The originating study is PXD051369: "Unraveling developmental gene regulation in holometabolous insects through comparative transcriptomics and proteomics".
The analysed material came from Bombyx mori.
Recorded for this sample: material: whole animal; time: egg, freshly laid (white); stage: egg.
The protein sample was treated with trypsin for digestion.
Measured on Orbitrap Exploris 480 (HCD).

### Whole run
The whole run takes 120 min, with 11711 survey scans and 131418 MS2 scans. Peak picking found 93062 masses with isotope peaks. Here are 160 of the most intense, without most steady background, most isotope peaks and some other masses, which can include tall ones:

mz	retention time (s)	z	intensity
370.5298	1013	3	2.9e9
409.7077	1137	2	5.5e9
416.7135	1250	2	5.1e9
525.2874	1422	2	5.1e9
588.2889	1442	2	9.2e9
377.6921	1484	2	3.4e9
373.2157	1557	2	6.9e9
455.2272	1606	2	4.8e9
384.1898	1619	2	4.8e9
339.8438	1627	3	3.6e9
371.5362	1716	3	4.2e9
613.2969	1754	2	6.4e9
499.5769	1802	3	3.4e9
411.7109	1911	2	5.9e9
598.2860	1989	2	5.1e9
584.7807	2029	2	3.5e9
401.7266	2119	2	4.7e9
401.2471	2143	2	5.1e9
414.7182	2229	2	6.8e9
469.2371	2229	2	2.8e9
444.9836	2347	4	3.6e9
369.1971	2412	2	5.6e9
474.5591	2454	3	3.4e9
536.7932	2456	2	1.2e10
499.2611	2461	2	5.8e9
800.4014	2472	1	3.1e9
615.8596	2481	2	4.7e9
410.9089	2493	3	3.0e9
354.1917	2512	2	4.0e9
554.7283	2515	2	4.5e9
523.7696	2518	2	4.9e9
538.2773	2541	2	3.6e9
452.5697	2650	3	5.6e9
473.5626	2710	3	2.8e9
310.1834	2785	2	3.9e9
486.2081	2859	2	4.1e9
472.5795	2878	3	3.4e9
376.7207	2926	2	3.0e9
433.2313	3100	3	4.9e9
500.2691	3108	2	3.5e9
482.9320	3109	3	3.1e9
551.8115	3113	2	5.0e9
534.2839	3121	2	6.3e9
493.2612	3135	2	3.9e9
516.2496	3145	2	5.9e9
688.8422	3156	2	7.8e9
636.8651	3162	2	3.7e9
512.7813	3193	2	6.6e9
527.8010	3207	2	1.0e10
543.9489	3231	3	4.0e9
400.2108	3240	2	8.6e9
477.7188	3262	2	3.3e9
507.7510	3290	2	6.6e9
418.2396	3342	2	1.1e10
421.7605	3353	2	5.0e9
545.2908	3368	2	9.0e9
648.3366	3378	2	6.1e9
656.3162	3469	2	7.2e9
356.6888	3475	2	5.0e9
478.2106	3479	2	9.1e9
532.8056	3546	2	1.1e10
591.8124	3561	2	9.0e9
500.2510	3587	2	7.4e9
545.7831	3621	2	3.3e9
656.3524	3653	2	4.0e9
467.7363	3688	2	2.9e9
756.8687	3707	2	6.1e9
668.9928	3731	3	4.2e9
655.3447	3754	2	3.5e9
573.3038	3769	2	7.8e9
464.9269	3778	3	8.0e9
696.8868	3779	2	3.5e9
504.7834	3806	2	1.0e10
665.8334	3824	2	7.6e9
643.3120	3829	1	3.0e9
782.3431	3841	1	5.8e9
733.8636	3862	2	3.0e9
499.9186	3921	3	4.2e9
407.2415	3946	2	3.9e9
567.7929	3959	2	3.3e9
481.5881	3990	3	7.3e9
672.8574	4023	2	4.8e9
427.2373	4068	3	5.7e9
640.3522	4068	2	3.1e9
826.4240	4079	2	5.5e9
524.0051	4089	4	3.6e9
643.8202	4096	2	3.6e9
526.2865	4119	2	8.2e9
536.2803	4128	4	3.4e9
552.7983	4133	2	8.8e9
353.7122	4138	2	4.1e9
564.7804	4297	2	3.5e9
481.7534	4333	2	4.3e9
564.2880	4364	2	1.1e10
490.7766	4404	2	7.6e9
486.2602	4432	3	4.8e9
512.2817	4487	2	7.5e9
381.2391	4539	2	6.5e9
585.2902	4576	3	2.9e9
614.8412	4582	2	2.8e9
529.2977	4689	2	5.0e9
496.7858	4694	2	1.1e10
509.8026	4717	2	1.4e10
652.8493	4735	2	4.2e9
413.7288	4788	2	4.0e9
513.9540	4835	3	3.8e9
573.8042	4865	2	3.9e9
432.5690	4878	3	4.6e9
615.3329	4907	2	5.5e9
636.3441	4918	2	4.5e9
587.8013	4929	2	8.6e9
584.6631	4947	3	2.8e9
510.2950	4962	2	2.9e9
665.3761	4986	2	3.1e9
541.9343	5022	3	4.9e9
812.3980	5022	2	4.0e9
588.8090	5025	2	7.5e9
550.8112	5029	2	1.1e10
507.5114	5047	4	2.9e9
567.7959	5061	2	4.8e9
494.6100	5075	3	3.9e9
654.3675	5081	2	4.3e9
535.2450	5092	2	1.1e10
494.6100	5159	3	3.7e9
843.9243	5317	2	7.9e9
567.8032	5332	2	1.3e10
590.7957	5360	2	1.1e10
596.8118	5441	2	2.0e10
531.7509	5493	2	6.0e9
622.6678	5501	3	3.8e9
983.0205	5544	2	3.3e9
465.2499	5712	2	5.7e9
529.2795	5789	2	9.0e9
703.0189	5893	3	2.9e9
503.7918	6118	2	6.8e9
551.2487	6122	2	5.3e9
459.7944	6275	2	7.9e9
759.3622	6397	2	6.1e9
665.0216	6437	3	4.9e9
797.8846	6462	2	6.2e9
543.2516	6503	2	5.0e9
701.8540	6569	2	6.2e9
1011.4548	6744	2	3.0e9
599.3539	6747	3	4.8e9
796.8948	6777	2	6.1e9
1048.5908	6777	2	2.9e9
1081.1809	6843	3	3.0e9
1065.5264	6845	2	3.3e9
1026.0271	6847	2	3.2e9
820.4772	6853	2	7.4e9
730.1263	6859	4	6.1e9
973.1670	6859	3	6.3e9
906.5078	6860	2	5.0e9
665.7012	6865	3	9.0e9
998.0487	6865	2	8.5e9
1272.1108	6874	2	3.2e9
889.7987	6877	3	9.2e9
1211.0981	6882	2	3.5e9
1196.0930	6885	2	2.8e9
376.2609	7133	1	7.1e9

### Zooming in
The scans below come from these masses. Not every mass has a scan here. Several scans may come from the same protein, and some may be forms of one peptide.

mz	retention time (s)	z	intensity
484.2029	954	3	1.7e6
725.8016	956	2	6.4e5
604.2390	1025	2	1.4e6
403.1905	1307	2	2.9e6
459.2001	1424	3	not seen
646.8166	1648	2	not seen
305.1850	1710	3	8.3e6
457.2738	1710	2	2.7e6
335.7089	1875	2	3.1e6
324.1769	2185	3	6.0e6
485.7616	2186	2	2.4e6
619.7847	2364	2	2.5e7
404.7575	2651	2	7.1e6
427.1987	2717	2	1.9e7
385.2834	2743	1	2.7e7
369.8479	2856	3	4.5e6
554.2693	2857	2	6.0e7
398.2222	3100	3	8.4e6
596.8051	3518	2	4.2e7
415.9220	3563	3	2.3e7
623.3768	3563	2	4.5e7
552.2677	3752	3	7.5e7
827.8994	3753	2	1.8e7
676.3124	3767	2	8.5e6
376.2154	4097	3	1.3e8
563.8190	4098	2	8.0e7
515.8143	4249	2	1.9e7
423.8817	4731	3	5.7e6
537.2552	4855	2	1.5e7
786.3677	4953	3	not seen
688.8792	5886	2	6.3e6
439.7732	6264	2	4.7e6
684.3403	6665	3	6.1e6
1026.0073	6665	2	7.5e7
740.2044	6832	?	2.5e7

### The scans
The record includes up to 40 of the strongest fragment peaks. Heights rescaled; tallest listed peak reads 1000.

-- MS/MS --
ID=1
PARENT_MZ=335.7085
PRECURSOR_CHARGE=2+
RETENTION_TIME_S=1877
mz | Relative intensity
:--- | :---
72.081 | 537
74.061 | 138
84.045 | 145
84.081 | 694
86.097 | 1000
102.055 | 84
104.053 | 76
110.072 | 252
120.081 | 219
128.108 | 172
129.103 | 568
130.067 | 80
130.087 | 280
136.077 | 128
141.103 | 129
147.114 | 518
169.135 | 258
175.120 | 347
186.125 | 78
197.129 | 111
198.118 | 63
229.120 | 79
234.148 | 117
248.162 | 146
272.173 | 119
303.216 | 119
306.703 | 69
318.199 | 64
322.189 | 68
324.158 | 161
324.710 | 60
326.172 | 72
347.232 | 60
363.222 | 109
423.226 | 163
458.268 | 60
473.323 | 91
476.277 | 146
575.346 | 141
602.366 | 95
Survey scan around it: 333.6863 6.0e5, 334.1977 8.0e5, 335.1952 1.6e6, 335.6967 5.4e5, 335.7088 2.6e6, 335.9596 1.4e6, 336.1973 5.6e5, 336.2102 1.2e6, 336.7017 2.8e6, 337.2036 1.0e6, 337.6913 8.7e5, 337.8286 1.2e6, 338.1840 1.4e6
Candidates, best first: no confident match

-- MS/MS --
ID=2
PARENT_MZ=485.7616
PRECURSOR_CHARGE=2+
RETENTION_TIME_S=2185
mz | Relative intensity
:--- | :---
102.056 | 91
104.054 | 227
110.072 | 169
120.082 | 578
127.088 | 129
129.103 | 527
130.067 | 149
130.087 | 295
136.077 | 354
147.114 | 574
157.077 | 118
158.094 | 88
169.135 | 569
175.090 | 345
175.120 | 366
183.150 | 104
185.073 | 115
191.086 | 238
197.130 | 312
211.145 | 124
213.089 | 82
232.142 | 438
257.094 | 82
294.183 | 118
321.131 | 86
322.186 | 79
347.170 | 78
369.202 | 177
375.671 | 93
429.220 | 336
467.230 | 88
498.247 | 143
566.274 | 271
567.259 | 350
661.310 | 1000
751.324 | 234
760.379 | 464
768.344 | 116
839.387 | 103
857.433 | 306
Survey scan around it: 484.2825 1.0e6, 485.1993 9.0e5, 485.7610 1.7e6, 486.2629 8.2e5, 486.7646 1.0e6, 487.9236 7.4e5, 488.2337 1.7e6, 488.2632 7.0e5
Candidates, best first: {"IPVYEGHR": 0.99}
Protein: Metal transporter CNNM4 (A0A8R1WHP0)
Fragment assignments: 175.120 = y1, 369.202 = y3, 498.247 = y4, 661.310 = y5, 760.379 = y6, 857.433 = y7, 429.220 = y7(2+), 211.145 = b2, 158.094 = y1-NH3, 183.150 = a2, 102.056 = imm(E), 110.072 = imm(H), 136.077 = imm(Y)

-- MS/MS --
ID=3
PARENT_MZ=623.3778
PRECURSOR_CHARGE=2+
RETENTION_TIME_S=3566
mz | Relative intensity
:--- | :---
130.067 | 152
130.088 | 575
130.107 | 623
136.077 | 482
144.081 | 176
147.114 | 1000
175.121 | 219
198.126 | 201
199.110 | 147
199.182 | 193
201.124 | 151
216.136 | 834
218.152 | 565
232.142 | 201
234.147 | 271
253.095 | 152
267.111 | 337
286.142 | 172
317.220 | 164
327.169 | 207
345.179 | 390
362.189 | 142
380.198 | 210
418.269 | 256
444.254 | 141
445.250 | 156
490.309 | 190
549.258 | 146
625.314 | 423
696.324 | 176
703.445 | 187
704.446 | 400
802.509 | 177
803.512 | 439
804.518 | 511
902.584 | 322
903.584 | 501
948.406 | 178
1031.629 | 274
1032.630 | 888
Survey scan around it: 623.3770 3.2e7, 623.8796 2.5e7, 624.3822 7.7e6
Candidates, best first: {"SKEVVTLATGIK": 0.99}
Protein: EGF-like domain-containing protein (692651, A0A8R2R6E2)
Fragment assignments: 147.114 = y1, 317.220 = y3, 418.269 = y4, 703.445 = y7, 802.509 = y8, 216.136 = b2, 345.179 = b3, 130.088 = y1-NH3, 198.126 = b2-H2O, 199.110 = b2-NH3, 327.169 = b3-H2O

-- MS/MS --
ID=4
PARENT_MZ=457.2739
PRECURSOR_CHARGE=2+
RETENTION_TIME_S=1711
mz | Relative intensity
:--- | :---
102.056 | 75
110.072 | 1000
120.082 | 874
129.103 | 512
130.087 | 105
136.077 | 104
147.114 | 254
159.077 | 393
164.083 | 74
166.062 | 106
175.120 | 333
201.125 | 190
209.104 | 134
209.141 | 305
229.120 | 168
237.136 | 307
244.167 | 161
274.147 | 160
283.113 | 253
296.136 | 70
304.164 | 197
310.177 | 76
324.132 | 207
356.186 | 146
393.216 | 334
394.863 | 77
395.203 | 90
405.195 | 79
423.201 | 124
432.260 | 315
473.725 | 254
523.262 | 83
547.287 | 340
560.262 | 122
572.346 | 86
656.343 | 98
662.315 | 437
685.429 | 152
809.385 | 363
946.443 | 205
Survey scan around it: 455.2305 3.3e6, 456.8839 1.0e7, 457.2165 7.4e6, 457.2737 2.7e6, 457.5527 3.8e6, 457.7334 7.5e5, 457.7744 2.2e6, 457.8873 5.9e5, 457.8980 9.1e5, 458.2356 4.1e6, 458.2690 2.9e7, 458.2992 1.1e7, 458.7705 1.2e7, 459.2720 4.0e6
Candidates, best first: {"VELAEKPK": 0.90}
Protein: Metal transporter CNNM4 (A0A8R1WHP0)
Fragment assignments: 147.114 = y1, 244.167 = y2, 572.346 = y5, 685.429 = y6, 229.120 = b2, 129.103 = y1-H2O, 130.087 = y1-NH3, 201.125 = a2, 102.056 = imm(E)

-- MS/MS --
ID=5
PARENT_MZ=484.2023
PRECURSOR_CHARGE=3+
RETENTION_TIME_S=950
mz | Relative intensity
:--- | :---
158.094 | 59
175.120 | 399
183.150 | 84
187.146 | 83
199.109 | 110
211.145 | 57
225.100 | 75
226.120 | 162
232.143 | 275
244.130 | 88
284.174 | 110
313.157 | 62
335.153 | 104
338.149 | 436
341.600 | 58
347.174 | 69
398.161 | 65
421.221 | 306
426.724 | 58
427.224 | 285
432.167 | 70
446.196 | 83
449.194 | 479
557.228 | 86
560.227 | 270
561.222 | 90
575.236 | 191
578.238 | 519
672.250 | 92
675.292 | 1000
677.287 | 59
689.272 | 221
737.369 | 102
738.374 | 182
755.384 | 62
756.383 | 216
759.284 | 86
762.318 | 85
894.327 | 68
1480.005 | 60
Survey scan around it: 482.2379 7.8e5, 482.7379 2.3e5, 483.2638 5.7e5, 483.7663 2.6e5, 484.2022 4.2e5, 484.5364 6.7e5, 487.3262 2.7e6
Candidates, best first: {"DKSDENSPENC[Carbamidomethyl]R": 0.99}
Protein: EGF-like domain-containing protein (692651, A0A8R2R6E2)
Fragment assignments: 175.120 = y1, 335.153 = y2, 449.194 = y3, 225.100 = y3(2+), 578.238 = y4, 675.292 = y5, 338.149 = y5(2+), 762.318 = y6, 244.130 = b2, 446.196 = b4, 575.236 = b5, 689.272 = b6, 158.094 = y1-NH3, 432.167 = y3-NH3, 560.227 = y4-H2O, 226.120 = b2-H2O, 313.157 = b3-H2O, 557.228 = b5-H2O, 672.250 = b6-NH3, 759.284 = b7-NH3

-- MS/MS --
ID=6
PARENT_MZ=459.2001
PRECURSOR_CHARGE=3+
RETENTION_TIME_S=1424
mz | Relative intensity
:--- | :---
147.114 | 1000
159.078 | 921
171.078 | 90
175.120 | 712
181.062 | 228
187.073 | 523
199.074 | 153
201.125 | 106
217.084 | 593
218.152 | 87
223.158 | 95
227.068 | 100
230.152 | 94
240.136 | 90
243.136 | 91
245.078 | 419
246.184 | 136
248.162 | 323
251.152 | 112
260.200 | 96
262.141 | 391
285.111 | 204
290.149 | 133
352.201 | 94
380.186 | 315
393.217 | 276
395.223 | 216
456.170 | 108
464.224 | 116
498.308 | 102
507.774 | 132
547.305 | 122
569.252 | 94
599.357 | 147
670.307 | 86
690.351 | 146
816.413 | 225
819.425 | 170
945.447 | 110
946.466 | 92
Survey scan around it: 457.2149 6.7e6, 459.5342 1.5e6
Candidates, best first: {"GEDEEGC[Carbamidomethyl]THITK": 0.99}
Protein: a variant or close relative of EGF-like domain-containing protein (692651, A0A8R2R6E2)
Fragment assignments: 147.114 = y1, 248.162 = y2, 498.308 = y4, 599.357 = y5, 816.413 = y7, 945.447 = y8, 187.073 = b2, 230.152 = y2-H2O, 464.224 = y8-H2O(2+), 159.078 = a2, 352.201 = int. THI, 456.170 = int. GC[Carbamidomethyl]TH

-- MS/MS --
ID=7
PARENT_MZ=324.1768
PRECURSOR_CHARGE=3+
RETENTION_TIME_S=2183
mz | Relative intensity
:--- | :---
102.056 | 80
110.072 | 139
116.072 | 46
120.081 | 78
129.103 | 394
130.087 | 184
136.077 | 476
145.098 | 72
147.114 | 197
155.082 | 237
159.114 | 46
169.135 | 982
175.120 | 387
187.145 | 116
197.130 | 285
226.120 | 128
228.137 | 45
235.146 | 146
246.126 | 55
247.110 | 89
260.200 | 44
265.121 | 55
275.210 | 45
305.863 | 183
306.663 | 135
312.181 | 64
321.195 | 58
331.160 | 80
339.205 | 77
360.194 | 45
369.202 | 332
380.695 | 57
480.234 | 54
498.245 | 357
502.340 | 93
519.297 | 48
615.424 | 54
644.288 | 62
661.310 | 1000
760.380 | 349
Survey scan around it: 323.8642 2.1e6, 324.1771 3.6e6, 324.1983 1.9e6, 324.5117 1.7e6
The same neutral mass as scan 2, at another charge and at about the same time. Shared peaks include scan 2's y1, y3, y4, y5 and y6.
Candidates, best first: {"IPVYEGHR": 0.99}
Protein: Metal transporter CNNM4 (A0A8R1WHP0)
Fragment assignments: 175.120 = y1, 312.181 = y2, 369.202 = y3, 498.245 = y4, 661.310 = y5, 331.160 = y5(2+), 760.380 = y6, 380.695 = y6(2+), 480.234 = y4-H2O, 644.288 = y5-NH3, 169.135 = int. PV-CO, 197.130 = int. PV, 360.194 = int. PVY, 102.056 = imm(E), 110.072 = imm(H), 136.077 = imm(Y)

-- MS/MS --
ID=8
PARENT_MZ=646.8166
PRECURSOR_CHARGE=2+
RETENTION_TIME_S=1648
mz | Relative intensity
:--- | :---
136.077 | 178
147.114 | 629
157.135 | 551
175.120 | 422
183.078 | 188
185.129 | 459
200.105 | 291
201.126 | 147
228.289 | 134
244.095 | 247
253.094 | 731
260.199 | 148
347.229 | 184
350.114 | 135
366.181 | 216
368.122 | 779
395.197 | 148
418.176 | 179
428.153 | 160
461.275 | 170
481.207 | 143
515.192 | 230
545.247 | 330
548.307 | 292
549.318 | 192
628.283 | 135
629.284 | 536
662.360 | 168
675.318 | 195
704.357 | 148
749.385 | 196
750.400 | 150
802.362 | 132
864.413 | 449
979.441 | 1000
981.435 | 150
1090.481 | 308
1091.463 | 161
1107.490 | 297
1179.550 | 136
Candidates, best first: {"LAQDDSNSNSLK selected as M+1": 0.99}
Protein: Uncharacterized protein (A0A8R2QXB2)
Fragment assignments: 147.114 = y1, 260.199 = y2, 347.229 = y3, 461.275 = y4, 548.307 = y5, 749.385 = y7, 864.413 = y8, 979.441 = y9, 1107.490 = y10, 185.129 = b2, 1090.481 = y10-NH3, 545.247 = y10-H2O(2+), 157.135 = a2, 200.105 = int. AQ, 201.126 = int. SL, 244.095 = int. QD

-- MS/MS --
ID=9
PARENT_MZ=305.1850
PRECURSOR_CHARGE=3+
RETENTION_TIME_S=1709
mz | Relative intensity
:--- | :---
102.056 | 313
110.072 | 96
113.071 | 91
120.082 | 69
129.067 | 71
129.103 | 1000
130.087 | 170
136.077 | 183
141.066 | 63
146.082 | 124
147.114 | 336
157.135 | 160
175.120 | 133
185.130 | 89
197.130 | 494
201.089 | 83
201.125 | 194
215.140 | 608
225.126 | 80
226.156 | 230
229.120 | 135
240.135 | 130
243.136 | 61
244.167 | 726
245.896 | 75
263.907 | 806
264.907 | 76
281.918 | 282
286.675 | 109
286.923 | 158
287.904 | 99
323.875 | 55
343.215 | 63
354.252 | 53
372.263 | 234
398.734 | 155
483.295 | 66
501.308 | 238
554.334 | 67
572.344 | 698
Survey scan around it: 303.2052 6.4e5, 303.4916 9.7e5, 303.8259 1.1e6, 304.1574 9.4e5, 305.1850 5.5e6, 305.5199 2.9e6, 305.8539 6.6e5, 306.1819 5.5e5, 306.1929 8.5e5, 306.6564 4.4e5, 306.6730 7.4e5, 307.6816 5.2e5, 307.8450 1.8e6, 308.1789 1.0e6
The same neutral mass as scan 4, in a different charge state and at about the same time. Recurring here: that scan's b2, y1, y2 and y5.
Candidates, best first: {"VELAEKPK": 0.99}
Protein: Metal transporter CNNM4 (A0A8R1WHP0)
Fragment assignments: 147.114 = y1, 244.167 = y2, 372.263 = y3, 501.308 = y4, 572.344 = y5, 286.675 = y5(2+), 343.215 = y6(2+), 229.120 = b2, 129.103 = y1-H2O, 130.087 = y1-NH3, 226.156 = y2-H2O, 354.252 = y3-H2O, 483.295 = y4-H2O, 554.334 = y5-H2O, 398.734 = y7-H2O(2+), 201.125 = a2, 102.056 = imm(E)

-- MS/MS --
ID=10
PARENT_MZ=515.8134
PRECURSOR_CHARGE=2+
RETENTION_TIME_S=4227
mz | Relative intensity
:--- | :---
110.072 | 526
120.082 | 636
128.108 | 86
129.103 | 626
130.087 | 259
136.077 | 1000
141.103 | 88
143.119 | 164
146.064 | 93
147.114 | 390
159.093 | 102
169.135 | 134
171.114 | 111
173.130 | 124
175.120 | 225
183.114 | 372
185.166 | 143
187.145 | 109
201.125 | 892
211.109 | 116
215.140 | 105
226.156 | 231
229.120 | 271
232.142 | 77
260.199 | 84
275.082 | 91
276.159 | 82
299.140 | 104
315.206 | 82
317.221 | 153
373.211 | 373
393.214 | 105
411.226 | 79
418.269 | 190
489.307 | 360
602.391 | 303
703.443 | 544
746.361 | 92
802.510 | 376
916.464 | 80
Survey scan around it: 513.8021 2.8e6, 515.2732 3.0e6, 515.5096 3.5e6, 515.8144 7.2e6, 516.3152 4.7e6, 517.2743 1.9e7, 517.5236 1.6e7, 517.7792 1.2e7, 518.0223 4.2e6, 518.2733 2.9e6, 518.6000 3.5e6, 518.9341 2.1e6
Compared with scan 3, the neutral mass is about 215.13 Da lighter. Shared peaks include that scan's y1, y3, y4, y7 and y8.
Candidates, best first: {"EVVTLATGIK": 0.99}
Protein: EGF-like domain-containing protein (692651, A0A8R2R6E2)
Fragment assignments: 147.114 = y1, 260.199 = y2, 317.221 = y3, 418.269 = y4, 489.307 = y5, 602.391 = y6, 703.443 = y7, 802.510 = y8, 229.120 = b2, 129.103 = y1-H2O, 130.087 = y1-NH3, 211.109 = b2-H2O, 411.226 = b4-H2O, 201.125 = a2, 143.119 = int. GI-CO, 171.114 = int. GI, 187.145 = int. TL-CO, 215.140 = int. TL

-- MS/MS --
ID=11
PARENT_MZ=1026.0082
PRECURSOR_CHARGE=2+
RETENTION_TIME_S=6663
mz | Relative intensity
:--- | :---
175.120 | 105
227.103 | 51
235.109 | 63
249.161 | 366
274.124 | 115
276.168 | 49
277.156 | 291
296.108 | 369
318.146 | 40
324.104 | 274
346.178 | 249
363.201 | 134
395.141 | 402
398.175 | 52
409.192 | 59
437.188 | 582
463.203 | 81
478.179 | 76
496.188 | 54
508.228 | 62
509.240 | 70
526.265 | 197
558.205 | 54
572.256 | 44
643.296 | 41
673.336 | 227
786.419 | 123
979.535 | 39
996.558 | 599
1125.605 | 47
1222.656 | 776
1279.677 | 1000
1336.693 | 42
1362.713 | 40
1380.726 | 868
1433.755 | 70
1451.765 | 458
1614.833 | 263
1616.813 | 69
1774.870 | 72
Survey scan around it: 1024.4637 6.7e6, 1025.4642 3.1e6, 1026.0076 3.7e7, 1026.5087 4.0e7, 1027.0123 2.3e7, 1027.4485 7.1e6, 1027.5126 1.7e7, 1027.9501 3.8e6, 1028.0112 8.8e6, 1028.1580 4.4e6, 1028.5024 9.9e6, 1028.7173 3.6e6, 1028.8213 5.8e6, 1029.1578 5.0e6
Candidates, best first: {"YLC[Carbamidomethyl]YATGPEPLLFYSTR": 0.99}
Protein: EGF-like domain-containing protein (692651, A0A8R2R6E2)
Fragment assignments: 175.120 = y1, 276.168 = y2, 363.201 = y3, 526.265 = y4, 673.336 = y5, 786.419 = y6, 996.558 = y8, 1125.605 = y9, 1222.656 = y10, 1279.677 = y11, 1380.726 = y12, 1451.765 = y13, 1614.833 = y14, 1774.870 = y15, 277.156 = b2, 437.188 = b3, 346.178 = y3-NH3, 509.240 = y4-NH3, 979.535 = y8-NH3, 1362.713 = y12-H2O, 1433.755 = y13-H2O, 249.161 = a2, 409.192 = a3, 227.103 = int. PE, 235.109 = int. YA, 274.124 = int. LC[Carbamidomethyl], 296.108 = int. C[Carbamidomethyl]Y-CO, 324.104 = int. C[Carbamidomethyl]Y, 395.141 = int. C[Carbamidomethyl]YA, 398.175 = int. FYS, 496.188 = int. C[Carbamidomethyl]YAT, 508.228 = int. LC[Carbamidomethyl]YA

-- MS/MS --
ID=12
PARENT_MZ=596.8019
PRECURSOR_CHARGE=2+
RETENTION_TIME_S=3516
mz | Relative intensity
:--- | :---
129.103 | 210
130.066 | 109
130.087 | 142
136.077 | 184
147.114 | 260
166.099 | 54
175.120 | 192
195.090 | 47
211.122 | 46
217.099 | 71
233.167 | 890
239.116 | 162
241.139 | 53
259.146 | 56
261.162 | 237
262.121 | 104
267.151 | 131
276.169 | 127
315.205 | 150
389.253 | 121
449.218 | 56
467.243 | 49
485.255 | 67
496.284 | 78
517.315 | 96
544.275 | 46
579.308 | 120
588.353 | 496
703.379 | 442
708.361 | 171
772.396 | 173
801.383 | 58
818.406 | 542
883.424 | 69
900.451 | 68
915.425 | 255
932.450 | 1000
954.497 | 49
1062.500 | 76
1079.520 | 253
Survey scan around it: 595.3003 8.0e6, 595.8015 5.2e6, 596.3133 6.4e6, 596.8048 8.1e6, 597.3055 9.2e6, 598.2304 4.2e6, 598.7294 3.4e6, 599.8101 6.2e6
Candidates, best first: {"HTFVPDYSVK": 0.90}
Protein: Metal transporter CNNM4 (A0A8R1WHP0)
Fragment assignments: 147.114 = y1, 496.284 = y4, 708.361 = y6, 954.497 = y8, 239.116 = b2, 485.255 = b4, 129.103 = y1-H2O, 130.087 = y1-NH3, 315.205 = y3-H2O, 467.243 = b4-H2O, 211.122 = a2, 136.077 = imm(Y)

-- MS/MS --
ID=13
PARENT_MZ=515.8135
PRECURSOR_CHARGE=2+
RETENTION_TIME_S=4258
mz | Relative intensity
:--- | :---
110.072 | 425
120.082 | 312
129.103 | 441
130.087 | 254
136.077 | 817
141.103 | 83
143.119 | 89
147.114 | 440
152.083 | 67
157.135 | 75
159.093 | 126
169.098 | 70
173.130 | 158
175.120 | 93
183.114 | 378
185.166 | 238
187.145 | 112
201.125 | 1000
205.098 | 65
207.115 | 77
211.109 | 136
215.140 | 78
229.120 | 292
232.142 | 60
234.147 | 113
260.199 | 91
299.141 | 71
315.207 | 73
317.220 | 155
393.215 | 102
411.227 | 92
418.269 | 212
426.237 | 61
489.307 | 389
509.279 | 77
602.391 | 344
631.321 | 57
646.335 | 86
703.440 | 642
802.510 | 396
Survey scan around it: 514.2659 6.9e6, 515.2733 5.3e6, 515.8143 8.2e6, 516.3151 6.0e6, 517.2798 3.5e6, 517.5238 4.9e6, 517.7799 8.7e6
The same precursor as scan 10. Shared peaks include scan 10's y1, y2, y3, y4, y5, y6, y7 and y8.
Candidates, best first: {"EVVTLATGIK": 0.99}
Protein: EGF-like domain-containing protein (692651, A0A8R2R6E2)
Fragment assignments: 147.114 = y1, 260.199 = y2, 317.220 = y3, 418.269 = y4, 489.307 = y5, 602.391 = y6, 703.440 = y7, 802.510 = y8, 229.120 = b2, 129.103 = y1-H2O, 130.087 = y1-NH3, 211.109 = b2-H2O, 411.227 = b4-H2O, 201.125 = a2, 187.145 = int. TL-CO, 215.140 = int. TL

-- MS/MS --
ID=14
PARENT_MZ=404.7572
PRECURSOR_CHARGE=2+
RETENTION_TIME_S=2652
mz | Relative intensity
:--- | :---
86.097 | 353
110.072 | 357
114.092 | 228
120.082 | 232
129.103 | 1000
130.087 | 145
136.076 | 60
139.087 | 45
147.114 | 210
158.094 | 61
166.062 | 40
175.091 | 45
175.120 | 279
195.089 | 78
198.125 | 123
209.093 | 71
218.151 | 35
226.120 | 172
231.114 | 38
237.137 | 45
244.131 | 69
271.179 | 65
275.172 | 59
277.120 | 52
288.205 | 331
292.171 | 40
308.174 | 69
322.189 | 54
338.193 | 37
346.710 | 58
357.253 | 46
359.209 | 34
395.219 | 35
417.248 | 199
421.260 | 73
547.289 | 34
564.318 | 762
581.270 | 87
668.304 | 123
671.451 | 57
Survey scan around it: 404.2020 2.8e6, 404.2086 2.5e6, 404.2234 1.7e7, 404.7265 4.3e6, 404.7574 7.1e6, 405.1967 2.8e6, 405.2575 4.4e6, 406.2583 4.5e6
Candidates, best first: {"HGLLIGAK": 0.99}
Protein: Metal transporter CNNM4 (A0A8R1WHP0)
Fragment assignments: 147.114 = y1, 218.151 = y2, 275.172 = y3, 671.451 = y7, 195.089 = b2, 308.174 = b3, 421.260 = b4, 129.103 = y1-H2O, 130.087 = y1-NH3, 86.097 = imm(L/I), 110.072 = imm(H)

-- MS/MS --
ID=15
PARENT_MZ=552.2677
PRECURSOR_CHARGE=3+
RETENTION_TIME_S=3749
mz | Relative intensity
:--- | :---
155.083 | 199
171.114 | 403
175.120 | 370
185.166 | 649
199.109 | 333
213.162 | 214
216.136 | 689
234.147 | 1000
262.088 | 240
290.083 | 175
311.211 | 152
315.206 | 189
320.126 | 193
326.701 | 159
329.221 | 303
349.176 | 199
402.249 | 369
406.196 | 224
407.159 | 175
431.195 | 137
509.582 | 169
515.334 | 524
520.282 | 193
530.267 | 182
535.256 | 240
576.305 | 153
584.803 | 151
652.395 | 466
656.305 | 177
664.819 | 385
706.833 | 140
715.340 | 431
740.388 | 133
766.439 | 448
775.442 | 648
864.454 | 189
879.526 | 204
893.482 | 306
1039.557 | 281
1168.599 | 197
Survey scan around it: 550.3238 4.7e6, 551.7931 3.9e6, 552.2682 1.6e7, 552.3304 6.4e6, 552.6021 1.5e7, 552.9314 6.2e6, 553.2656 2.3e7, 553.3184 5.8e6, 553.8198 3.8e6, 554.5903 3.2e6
Candidates, best first: {"AGPTC[Carbamidomethyl]EC[Carbamidomethyl]LNHLNLR": 0.99}
Protein: EGF-like domain-containing protein (692651, A0A8R2R6E2)
Fragment assignments: 175.120 = y1, 402.249 = y3, 515.334 = y4, 652.395 = y5, 326.701 = y5(2+), 766.439 = y6, 879.526 = y7, 1039.557 = y8, 520.282 = y8(2+), 1168.599 = y9, 584.803 = y9(2+), 664.819 = y10(2+), 715.340 = y11(2+), 509.582 = y12(3+), 656.305 = y10-NH3(2+), 706.833 = y11-NH3(2+)

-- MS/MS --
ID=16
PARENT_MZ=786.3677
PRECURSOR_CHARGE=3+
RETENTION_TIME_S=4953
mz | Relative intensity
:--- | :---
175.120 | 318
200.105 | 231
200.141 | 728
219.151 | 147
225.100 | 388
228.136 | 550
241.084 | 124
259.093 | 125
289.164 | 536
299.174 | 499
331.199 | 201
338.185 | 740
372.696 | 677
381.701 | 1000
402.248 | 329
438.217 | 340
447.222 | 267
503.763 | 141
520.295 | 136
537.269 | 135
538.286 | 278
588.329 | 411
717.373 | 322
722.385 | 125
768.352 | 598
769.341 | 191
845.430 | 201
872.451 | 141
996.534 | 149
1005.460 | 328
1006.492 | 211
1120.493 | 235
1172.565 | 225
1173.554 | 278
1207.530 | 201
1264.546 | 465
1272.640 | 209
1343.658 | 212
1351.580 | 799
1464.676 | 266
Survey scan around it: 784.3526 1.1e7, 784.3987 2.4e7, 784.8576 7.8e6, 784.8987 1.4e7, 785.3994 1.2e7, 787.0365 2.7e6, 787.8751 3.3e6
Candidates, best first: {"HSLLSHSMLSGSDC[Carbamidomethyl]QEWLGGR": 0.99}
Protein: a variant or close relative of EGF-like domain-containing protein (692651, A0A8R2R6E2)
Fragment assignments: 175.120 = y1, 289.164 = y3, 402.248 = y4, 588.329 = y5, 717.373 = y6, 845.430 = y7, 1005.460 = y8, 1120.493 = y9, 1207.530 = y10, 1264.546 = y11, 1351.580 = y12, 1464.676 = y13, 225.100 = b2, 338.185 = b3, 381.701 = b7(2+), 447.222 = b8(2+), 503.763 = b9(2+), 520.295 = b5-H2O, 372.696 = b7-H2O(2+), 438.217 = b8-H2O(2+), 228.136 = int. LGG

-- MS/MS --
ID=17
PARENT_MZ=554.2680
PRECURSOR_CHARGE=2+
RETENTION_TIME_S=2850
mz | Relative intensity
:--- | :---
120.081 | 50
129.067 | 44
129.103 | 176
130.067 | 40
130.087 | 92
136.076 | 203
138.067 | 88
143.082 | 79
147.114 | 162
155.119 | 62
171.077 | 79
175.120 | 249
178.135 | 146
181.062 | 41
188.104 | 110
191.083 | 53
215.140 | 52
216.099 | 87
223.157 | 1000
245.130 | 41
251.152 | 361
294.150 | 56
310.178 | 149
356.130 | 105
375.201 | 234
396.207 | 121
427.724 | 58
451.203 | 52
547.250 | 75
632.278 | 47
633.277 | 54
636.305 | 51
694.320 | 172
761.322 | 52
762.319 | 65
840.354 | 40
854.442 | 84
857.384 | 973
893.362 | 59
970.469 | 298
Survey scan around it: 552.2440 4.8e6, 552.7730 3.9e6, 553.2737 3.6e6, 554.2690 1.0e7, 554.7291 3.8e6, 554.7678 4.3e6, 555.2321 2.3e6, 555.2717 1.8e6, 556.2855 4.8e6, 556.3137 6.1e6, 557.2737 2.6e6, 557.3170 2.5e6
Candidates, best first: {"HIYFGDAER": 0.99}
Protein: EGF-like domain-containing protein (692651, A0A8R2R6E2)
Fragment assignments: 175.120 = y1, 375.201 = y3, 547.250 = y5, 694.320 = y6, 857.384 = y7, 970.469 = y8, 251.152 = b2, 840.354 = y7-NH3, 396.207 = b3-H2O, 223.157 = a2, 120.081 = imm(F), 136.076 = imm(Y)

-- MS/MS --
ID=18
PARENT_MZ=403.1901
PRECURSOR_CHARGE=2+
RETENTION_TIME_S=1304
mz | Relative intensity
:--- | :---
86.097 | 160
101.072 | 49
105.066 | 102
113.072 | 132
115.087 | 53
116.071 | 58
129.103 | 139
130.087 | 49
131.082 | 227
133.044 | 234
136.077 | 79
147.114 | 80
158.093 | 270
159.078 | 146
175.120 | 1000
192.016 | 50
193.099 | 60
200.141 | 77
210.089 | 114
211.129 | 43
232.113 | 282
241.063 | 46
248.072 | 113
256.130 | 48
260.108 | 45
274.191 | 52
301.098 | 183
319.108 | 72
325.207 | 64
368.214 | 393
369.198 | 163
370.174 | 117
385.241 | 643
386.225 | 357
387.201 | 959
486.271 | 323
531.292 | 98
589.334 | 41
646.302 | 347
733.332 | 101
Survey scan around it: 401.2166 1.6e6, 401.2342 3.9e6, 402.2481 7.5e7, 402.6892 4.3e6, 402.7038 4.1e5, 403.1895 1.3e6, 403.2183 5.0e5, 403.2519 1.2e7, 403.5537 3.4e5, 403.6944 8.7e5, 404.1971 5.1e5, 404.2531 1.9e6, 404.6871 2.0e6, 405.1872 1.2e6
Candidates, best first: {"ASC[Carbamidomethyl]VPDR selected as M+1": 0.99}
Protein: EGF-like domain-containing protein (692651, A0A8R2R6E2)
Fragment assignments: 175.120 = y1, 387.201 = y3, 486.271 = y4, 646.302 = y5, 733.332 = y6, 159.078 = b2, 319.108 = b3, 158.093 = y1-NH3, 370.174 = y3-NH3, 301.098 = b3-H2O, 131.082 = a2, 232.113 = int. C[Carbamidomethyl]V-CO, 248.072 = int. SC[Carbamidomethyl], 260.108 = int. C[Carbamidomethyl]V, 133.044 = imm(C(cam))

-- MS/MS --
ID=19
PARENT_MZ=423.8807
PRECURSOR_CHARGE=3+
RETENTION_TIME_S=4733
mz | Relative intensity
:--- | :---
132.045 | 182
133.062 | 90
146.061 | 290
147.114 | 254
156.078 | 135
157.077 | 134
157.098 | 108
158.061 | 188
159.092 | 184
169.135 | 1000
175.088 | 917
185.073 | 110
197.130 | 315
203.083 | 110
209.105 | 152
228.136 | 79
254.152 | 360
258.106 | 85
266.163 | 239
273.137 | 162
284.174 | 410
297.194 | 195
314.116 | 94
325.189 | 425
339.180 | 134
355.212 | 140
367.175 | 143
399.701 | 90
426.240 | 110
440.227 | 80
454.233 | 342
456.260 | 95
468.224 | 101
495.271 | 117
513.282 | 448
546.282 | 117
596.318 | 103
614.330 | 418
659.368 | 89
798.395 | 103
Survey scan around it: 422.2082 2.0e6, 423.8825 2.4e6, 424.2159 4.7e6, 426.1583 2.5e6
Candidates, best first: not identified

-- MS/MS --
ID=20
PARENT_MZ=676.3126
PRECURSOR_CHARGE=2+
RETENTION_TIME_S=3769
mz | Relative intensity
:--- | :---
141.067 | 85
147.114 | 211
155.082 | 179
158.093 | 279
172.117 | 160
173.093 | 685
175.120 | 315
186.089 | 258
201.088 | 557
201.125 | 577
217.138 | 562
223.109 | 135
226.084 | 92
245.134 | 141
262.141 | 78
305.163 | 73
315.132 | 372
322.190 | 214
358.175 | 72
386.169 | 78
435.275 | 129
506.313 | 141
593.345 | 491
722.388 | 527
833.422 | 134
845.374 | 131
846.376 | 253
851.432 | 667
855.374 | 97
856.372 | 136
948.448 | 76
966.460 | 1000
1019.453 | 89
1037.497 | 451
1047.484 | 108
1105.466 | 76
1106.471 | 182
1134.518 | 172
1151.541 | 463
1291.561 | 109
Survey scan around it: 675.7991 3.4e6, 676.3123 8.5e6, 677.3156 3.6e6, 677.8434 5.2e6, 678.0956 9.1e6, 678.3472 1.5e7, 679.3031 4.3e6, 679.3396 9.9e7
Candidates, best first: {"AENADEESALFR": 0.99}
Protein: Metal transporter CNNM4 (A0A8R1WHP0)
Fragment assignments: 175.120 = y1, 322.190 = y2, 435.275 = y3, 506.313 = y4, 593.345 = y5, 722.388 = y6, 851.432 = y7, 966.460 = y8, 1037.497 = y9, 1151.541 = y10, 201.088 = b2, 315.132 = b3, 386.169 = b4, 158.093 = y1-NH3, 305.163 = y2-NH3, 833.422 = y7-H2O, 948.448 = y8-H2O, 1134.518 = y10-NH3, 173.093 = a2, 358.175 = a4, 186.089 = int. NA

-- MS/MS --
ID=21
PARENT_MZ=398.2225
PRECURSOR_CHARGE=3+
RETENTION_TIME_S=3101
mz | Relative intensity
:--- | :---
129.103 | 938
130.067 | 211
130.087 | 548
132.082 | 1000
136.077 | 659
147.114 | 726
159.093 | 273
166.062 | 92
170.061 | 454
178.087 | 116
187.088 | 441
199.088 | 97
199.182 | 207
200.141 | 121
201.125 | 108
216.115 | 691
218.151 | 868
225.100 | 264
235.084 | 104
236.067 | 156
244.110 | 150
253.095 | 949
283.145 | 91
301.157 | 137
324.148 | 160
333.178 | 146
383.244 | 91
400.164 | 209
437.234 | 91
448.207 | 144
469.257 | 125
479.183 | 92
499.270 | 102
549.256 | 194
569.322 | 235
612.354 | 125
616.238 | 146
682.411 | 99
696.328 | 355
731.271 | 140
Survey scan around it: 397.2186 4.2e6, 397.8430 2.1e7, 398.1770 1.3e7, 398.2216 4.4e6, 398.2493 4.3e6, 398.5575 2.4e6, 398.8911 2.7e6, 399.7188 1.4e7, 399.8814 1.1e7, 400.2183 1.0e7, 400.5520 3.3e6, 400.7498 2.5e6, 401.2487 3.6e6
Candidates, best first: unidentified

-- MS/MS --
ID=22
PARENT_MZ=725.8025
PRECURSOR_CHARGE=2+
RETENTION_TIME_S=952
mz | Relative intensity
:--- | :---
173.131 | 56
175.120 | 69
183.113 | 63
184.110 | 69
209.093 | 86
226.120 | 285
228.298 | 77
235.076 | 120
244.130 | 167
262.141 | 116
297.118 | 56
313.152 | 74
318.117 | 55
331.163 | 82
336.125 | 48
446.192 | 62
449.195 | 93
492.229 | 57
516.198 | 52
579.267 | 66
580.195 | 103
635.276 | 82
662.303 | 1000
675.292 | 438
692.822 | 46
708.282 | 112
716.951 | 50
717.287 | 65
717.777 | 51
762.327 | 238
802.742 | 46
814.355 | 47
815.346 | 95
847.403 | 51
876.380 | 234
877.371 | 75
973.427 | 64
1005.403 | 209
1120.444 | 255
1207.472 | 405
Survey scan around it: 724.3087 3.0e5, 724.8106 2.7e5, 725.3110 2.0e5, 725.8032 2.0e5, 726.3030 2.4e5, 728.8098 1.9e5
The same neutral mass as scan 5, in a different charge state and at about the same time. Recurring here: scan 5's b2, b4, y1, y3, y5 and y6.
Candidates, best first: {"DKSDENSPENC[Carbamidomethyl]R": 0.99}
Protein: EGF-like domain-containing protein (692651, A0A8R2R6E2)
Fragment assignments: 175.120 = y1, 449.195 = y3, 675.292 = y5, 762.327 = y6, 876.380 = y7, 1005.403 = y8, 1120.444 = y9, 1207.472 = y10, 244.130 = b2, 331.163 = b3, 446.192 = b4, 226.120 = b2-H2O, 313.152 = b3-H2O, 717.287 = precursor-NH3(2+)

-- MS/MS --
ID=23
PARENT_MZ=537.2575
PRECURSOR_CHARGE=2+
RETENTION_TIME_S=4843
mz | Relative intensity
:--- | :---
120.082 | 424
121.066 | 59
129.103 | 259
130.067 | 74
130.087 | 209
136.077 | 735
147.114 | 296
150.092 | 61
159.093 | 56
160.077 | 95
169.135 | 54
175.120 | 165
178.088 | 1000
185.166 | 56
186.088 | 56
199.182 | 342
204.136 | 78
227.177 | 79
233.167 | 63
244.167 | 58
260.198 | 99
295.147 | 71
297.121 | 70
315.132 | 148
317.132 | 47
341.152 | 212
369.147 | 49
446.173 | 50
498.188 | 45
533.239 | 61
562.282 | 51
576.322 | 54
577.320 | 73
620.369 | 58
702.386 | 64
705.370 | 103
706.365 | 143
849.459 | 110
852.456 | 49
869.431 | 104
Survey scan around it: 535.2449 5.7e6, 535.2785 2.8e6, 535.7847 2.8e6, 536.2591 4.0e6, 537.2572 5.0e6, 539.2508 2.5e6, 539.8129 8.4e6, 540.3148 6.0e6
Candidates, best first: none found

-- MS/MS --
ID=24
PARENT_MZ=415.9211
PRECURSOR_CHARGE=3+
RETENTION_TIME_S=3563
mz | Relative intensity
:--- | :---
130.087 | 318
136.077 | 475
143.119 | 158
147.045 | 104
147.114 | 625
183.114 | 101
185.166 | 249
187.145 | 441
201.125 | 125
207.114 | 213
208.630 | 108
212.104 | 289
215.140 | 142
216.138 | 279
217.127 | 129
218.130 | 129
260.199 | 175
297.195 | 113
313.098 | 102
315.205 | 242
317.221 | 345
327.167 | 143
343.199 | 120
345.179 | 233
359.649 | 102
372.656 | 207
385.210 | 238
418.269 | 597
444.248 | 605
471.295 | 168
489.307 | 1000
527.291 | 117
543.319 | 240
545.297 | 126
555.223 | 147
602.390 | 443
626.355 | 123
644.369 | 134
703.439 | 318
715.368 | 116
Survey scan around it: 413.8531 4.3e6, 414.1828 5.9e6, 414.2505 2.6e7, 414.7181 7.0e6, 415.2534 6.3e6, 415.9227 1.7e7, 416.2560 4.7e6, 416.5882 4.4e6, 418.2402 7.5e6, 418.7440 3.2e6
Same neutral mass as scan 3, in a different charge state and at about the same time. The peaks in common include scan 3's b2, b3, y1, y3, y4 and y7.
Candidates, best first: {"SKEVVTLATGIK": 0.99}
Protein: EGF-like domain-containing protein (692651, A0A8R2R6E2)
Fragment assignments: 147.114 = y1, 260.199 = y2, 317.221 = y3, 418.269 = y4, 489.307 = y5, 602.390 = y6, 703.439 = y7, 216.138 = b2, 345.179 = b3, 444.248 = b4, 543.319 = b5, 644.369 = b6, 130.087 = y1-NH3, 201.125 = y4-NH3(2+), 471.295 = y5-H2O, 327.167 = b3-H2O, 626.355 = b6-H2O, 187.145 = int. TL-CO, 215.140 = int. TL, 343.199 = int. LATG

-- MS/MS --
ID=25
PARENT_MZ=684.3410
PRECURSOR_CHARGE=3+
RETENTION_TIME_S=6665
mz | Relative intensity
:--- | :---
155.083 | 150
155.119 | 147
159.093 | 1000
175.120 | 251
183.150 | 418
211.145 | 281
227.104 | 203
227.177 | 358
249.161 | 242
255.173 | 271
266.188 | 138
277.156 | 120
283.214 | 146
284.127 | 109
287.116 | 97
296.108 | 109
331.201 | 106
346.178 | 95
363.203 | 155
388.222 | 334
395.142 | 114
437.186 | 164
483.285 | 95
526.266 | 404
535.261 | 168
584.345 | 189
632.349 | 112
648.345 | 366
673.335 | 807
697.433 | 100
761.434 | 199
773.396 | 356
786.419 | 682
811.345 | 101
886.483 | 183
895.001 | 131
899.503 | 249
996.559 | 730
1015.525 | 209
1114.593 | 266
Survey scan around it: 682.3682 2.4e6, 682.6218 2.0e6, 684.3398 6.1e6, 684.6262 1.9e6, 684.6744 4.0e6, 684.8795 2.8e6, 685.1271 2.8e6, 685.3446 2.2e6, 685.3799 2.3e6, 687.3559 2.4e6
The same neutral mass as scan 11, at another charge and at about the same time. Recurring here: that scan's b2, b3, y1, y3, y4, y5, y6 and y8.
Candidates, best first: {"YLC[Carbamidomethyl]YATGPEPLLFYSTR": 0.99}
Protein: EGF-like domain-containing protein (692651, A0A8R2R6E2)
Fragment assignments: 175.120 = y1, 363.203 = y3, 526.266 = y4, 673.335 = y5, 786.419 = y6, 899.503 = y7, 996.559 = y8, 277.156 = b2, 437.186 = b3, 346.178 = y3-NH3, 811.345 = b7-H2O, 249.161 = a2, 284.127 = int. GPE, 395.142 = int. C[Carbamidomethyl]YA

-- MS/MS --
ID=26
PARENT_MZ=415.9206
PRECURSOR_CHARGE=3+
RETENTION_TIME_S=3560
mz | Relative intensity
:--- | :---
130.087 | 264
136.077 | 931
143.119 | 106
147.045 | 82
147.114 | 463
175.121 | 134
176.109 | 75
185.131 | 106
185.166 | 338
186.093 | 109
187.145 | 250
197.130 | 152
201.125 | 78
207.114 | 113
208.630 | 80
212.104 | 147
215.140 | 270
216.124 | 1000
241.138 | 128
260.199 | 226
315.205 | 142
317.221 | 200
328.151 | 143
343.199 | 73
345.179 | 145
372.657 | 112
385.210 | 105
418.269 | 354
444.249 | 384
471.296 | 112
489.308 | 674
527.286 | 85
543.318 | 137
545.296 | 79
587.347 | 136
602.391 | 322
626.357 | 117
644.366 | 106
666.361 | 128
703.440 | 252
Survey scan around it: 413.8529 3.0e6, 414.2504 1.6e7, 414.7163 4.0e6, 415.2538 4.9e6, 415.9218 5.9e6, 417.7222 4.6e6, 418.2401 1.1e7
Same neutral mass as scan 3, at another charge and at about the same time. The peaks in common include that scan's b3, y1, y3, y4 and y7.
Candidates, best first: {"SKEVVTLATGIK": 0.99}
Protein: EGF-like domain-containing protein (692651, A0A8R2R6E2)
Fragment assignments: 147.114 = y1, 260.199 = y2, 317.221 = y3, 418.269 = y4, 489.308 = y5, 602.391 = y6, 703.440 = y7, 345.179 = b3, 444.249 = b4, 543.318 = b5, 644.366 = b6, 130.087 = y1-NH3, 201.125 = y4-NH3(2+), 471.296 = y5-H2O, 328.151 = b3-NH3, 626.357 = b6-H2O, 185.131 = int. LA, 187.145 = int. TL-CO, 197.130 = int. TL-H2O, 215.140 = int. TL, 343.199 = int. LATG

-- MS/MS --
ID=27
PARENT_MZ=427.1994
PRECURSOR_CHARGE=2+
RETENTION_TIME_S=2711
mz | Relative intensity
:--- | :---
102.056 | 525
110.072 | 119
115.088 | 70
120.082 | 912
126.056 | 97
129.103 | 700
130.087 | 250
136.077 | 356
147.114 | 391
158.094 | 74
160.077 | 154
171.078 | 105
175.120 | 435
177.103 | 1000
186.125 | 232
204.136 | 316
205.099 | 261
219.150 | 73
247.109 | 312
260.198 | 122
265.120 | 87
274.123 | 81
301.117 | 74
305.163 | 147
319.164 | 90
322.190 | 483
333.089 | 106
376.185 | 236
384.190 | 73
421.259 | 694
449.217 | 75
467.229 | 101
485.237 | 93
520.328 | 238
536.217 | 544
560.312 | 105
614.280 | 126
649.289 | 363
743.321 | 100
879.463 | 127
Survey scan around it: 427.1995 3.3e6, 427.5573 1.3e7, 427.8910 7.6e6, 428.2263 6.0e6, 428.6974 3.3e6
Candidates, best first: {"GFLC[Carbamidomethyl]GDGK": 0.99}
Protein: EGF-like domain-containing protein (692651, A0A8R2R6E2)
Fragment assignments: 147.114 = y1, 204.136 = y2, 319.164 = y3, 376.185 = y4, 536.217 = y5, 205.099 = b2, 129.103 = y1-H2O, 130.087 = y1-NH3, 186.125 = y2-H2O, 177.103 = a2, 274.123 = int. LC[Carbamidomethyl], 333.089 = int. C[Carbamidomethyl]GD, 120.082 = imm(F)

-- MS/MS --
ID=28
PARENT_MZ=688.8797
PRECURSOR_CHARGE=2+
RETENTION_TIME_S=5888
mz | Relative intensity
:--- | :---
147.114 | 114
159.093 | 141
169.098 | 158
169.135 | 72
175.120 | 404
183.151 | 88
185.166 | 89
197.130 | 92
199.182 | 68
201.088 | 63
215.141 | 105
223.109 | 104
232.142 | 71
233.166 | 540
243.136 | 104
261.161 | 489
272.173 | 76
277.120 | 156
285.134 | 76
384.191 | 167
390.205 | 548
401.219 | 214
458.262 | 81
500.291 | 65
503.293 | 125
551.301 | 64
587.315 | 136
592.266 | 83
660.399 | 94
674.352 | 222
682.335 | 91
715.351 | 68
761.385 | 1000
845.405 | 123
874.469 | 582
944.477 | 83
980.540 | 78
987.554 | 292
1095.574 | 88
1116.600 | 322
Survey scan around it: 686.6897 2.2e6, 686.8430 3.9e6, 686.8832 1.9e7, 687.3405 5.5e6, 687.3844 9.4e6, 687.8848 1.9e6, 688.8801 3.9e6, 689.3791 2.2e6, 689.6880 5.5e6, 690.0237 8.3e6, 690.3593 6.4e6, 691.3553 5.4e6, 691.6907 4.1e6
Candidates, best first: {"LFELISSSVPER": 0.99}
Protein: Golgi to ER traffic protein 4-like protein (A0A8R2AMN2)
Fragment assignments: 175.120 = y1, 401.219 = y3, 500.291 = y4, 587.315 = y5, 674.352 = y6, 761.385 = y7, 874.469 = y8, 987.554 = y9, 1116.600 = y10, 261.161 = b2, 390.205 = b3, 503.293 = b4, 384.191 = y3-NH3, 233.166 = a2, 169.135 = int. VP-CO, 197.130 = int. VP, 215.141 = int. EL-CO, 243.136 = int. EL, 277.120 = int. FE

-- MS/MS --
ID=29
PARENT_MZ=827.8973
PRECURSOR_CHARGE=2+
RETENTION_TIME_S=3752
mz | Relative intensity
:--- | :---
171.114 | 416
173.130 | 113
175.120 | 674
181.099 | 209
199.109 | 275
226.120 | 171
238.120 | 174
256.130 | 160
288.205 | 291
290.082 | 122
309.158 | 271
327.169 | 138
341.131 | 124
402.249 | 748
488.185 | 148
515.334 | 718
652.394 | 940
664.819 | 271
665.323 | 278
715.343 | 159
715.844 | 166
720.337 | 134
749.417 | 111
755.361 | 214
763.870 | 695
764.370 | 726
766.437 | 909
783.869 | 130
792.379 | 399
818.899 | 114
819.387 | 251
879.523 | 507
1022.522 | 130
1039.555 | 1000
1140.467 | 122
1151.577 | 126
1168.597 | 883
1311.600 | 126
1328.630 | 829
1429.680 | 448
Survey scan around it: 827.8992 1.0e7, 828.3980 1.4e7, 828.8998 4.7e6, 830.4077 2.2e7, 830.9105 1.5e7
Same neutral mass as scan 15, in a different charge state and at about the same time. Recurring here: that scan's y4, y5, y6, y7, y8, y9, y10(2+) and y11(2+).
Candidates, best first: {"AGPTC[Carbamidomethyl]EC[Carbamidomethyl]LNHLNLR": 0.99}
Protein: EGF-like domain-containing protein (692651, A0A8R2R6E2)
Fragment assignments: 175.120 = y1, 288.205 = y2, 402.249 = y3, 515.334 = y4, 652.394 = y5, 766.437 = y6, 879.523 = y7, 1039.555 = y8, 1168.597 = y9, 1328.630 = y10, 664.819 = y10(2+), 1429.680 = y11, 715.343 = y11(2+), 763.870 = y12(2+), 792.379 = y13(2+), 226.120 = b3, 327.169 = b4, 1140.467 = b10, 749.417 = y6-NH3, 1022.522 = y8-NH3, 1151.577 = y9-NH3, 1311.600 = y10-NH3, 755.361 = y12-NH3(2+), 783.869 = y13-NH3(2+), 309.158 = b4-H2O, 818.899 = precursor-H2O(2+), 819.387 = precursor-NH3(2+), 171.114 = int. PT-CO, 181.099 = int. PT-H2O, 199.109 = int. PT, 238.120 = int. GPT-H2O, 256.130 = int. GPT, 290.082 = int. C[Carbamidomethyl]E, 488.185 = int. PTC[Carbamidomethyl]E, 665.323 = y10(2+) 13C, 715.844 = y11(2+) 13C, 764.370 = y12(2+) 13C

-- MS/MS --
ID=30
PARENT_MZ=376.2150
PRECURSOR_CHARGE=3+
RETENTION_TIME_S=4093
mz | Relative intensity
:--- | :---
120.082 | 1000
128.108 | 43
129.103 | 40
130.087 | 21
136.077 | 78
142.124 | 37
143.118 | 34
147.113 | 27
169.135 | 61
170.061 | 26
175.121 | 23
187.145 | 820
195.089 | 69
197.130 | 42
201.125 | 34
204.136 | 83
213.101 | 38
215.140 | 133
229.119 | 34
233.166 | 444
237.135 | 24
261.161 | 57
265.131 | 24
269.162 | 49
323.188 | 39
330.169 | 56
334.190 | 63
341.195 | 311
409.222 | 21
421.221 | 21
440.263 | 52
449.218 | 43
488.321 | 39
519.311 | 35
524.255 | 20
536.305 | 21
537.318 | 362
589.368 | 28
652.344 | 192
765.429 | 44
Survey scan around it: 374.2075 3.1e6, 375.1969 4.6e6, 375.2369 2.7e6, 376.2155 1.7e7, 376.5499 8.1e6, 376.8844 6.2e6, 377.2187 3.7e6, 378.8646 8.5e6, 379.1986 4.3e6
Candidates, best first: {"FITLDPVHGK": 0.99}
Protein: EGF-like domain-containing protein (692651, A0A8R2R6E2)
Fragment assignments: 147.113 = y1, 204.136 = y2, 341.195 = y3, 440.263 = y4, 537.318 = y5, 269.162 = y5(2+), 652.344 = y6, 765.429 = y7, 261.161 = b2, 129.103 = y1-H2O, 130.087 = y1-NH3, 233.166 = a2, 169.135 = int. PV-CO, 187.145 = int. IT-CO, 195.089 = int. HG, 197.130 = int. PV, 201.125 = int. LD-CO, 215.140 = int. IT, 229.119 = int. LD, 237.135 = int. VH, 330.169 = int. TLD, 334.190 = int. PVH, 449.218 = int. DPVH, 120.082 = imm(F)

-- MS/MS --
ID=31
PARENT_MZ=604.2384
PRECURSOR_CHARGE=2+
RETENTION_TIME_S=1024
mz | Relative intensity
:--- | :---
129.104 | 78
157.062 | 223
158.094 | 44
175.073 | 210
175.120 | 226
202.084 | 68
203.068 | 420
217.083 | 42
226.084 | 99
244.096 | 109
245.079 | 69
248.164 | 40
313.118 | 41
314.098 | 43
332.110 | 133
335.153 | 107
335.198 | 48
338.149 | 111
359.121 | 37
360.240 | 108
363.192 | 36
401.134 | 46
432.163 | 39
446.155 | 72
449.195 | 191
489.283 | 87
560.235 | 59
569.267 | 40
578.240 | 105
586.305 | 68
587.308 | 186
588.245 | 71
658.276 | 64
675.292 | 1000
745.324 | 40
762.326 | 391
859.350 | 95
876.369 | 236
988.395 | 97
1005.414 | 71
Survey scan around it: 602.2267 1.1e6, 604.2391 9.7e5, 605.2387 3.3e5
Relative to scan 5, this peptide measures about 243.12 Da lighter. Shared peaks include that scan's y1, y2, y3, y4, y5, y5(2+) and y6. Moved by the same mass: scan 5's b4 to 203.068 (b2 here), b5 to 332.110 (b3 here), b6 to 446.155 (b4 here).
Candidates, best first: {"SDENSPENC[Carbamidomethyl]R": 0.99}
Protein: EGF-like domain-containing protein (692651, A0A8R2R6E2)
Fragment assignments: 175.120 = y1, 335.153 = y2, 449.195 = y3, 578.240 = y4, 675.292 = y5, 338.149 = y5(2+), 762.326 = y6, 876.369 = y7, 1005.414 = y8, 203.068 = b2, 332.110 = b3, 446.155 = b4, 158.094 = y1-NH3, 859.350 = y7-NH3, 988.395 = y8-NH3, 314.098 = b3-H2O, 175.073 = a2, 202.084 = int. NS, 217.083 = int. DE-CO, 226.084 = int. EN-H2O, 244.096 = int. EN, 245.079 = int. DE, 359.121 = int. DEN

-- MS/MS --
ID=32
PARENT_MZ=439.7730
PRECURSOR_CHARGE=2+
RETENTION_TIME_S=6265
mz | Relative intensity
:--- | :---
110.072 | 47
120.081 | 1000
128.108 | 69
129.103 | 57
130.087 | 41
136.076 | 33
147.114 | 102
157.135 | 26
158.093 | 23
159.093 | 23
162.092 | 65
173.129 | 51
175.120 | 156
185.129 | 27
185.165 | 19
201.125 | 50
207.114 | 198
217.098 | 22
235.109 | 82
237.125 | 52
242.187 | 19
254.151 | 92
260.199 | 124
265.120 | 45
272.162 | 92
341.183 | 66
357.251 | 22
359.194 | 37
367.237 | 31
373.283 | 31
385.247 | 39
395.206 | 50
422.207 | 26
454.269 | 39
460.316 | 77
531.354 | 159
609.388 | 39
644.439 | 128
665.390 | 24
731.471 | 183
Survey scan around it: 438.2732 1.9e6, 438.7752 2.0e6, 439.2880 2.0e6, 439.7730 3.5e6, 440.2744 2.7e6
Candidates, best first: {"FSIASILK": 0.95}
Protein: Uncharacterized protein (A0A8R2QXB2)
Fragment assignments: 147.114 = y1, 260.199 = y2, 373.283 = y3, 460.316 = y4, 531.354 = y5, 644.439 = y6, 731.471 = y7, 235.109 = b2, 129.103 = y1-H2O, 130.087 = y1-NH3, 242.187 = y2-H2O, 217.098 = b2-H2O, 207.114 = a2, 157.135 = int. IA-CO, 173.129 = int. SI-CO, 185.129 = int. IA, 201.125 = int. SI, 254.151 = int. SIA-H2O, 272.162 = int. SIA, 359.194 = int. SIAS, 385.247 = int. IASI, 120.081 = imm(F)

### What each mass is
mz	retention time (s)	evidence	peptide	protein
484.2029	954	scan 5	DKSDENSPENC[Carbamidomethyl]R	EGF-like domain-containing protein (A0A8R2R6E2)
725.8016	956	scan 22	DKSDENSPENC[Carbamidomethyl]R	EGF-like domain-containing protein (A0A8R2R6E2)
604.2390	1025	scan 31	SDENSPENC[Carbamidomethyl]R	EGF-like domain-containing protein (A0A8R2R6E2)
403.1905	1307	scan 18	ASC[Carbamidomethyl]VPDR selected as M+1	EGF-like domain-containing protein (A0A8R2R6E2)
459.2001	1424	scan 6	GEDEEGC[Carbamidomethyl]THITK	a variant or close relative of EGF-like domain-containing protein (A0A8R2R6E2)
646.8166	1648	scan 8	LAQDDSNSNSLK selected as M+1	Uncharacterized protein (A0A8R2QXB2)
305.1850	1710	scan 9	VELAEKPK	Metal transporter CNNM4 (A0A8R1WHP0)
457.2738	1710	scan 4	VELAEKPK	Metal transporter CNNM4 (A0A8R1WHP0)
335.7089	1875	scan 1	unlabelled	-
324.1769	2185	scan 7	IPVYEGHR	Metal transporter CNNM4 (A0A8R1WHP0)
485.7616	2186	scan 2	IPVYEGHR	Metal transporter CNNM4 (A0A8R1WHP0)
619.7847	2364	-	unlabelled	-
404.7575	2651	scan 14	HGLLIGAK	Metal transporter CNNM4 (A0A8R1WHP0)
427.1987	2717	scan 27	GFLC[Carbamidomethyl]GDGK	EGF-like domain-containing protein (A0A8R2R6E2)
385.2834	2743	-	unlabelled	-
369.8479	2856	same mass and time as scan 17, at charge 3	HIYFGDAER	EGF-like domain-containing protein (A0A8R2R6E2)
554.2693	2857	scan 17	HIYFGDAER	EGF-like domain-containing protein (A0A8R2R6E2)
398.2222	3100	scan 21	unlabelled	-
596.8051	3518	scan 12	HTFVPDYSVK	Metal transporter CNNM4 (A0A8R1WHP0)
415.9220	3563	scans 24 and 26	SKEVVTLATGIK	EGF-like domain-containing protein (A0A8R2R6E2)
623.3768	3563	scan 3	SKEVVTLATGIK	EGF-like domain-containing protein (A0A8R2R6E2)
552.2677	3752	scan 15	AGPTC[Carbamidomethyl]EC[Carbamidomethyl]LNHLNLR	EGF-like domain-containing protein (A0A8R2R6E2)
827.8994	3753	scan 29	AGPTC[Carbamidomethyl]EC[Carbamidomethyl]LNHLNLR	EGF-like domain-containing protein (A0A8R2R6E2)
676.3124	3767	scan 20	AENADEESALFR	Metal transporter CNNM4 (A0A8R1WHP0)
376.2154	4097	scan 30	FITLDPVHGK	EGF-like domain-containing protein (A0A8R2R6E2)
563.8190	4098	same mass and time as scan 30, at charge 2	FITLDPVHGK	EGF-like domain-containing protein (A0A8R2R6E2)
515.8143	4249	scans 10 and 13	EVVTLATGIK	EGF-like domain-containing protein (A0A8R2R6E2)
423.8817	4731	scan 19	unlabelled	-
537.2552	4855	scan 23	unlabelled	-
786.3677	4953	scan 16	HSLLSHSMLSGSDC[Carbamidomethyl]QEWLGGR	a variant or close relative of EGF-like domain-containing protein (A0A8R2R6E2)
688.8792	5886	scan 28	LFELISSSVPER	Golgi to ER traffic protein 4-like protein (A0A8R2AMN2)
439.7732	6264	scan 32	FSIASILK	Uncharacterized protein (A0A8R2QXB2)
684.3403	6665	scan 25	YLC[Carbamidomethyl]YATGPEPLLFYSTR	EGF-like domain-containing protein (A0A8R2R6E2)
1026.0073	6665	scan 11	YLC[Carbamidomethyl]YATGPEPLLFYSTR	EGF-like domain-containing protein (A0A8R2R6E2)
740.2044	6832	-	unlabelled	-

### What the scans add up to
- Scans 2, 4, 7, 9, 12, 14 and 20: 5 peptides of Metal transporter CNNM4 (A0A8R1WHP0). These scans cover residues 175-182, 235-246, 401-408, 515-522 and 782-791 of its 888 residues.
- Scans 3, 5, 6, 10, 11, 13, 15, 16, 17, 18, 22, 24, 25, 26, 27, 29, 30 and 31: 12 peptides of EGF-like domain-containing protein (692651, A0A8R2R6E2) or of its close relatives.
- Scans 8 and 32: 2 peptides of Uncharacterized protein (A0A8R2QXB2). These scans cover residues 581-592 and 803-810 of its 938 residues.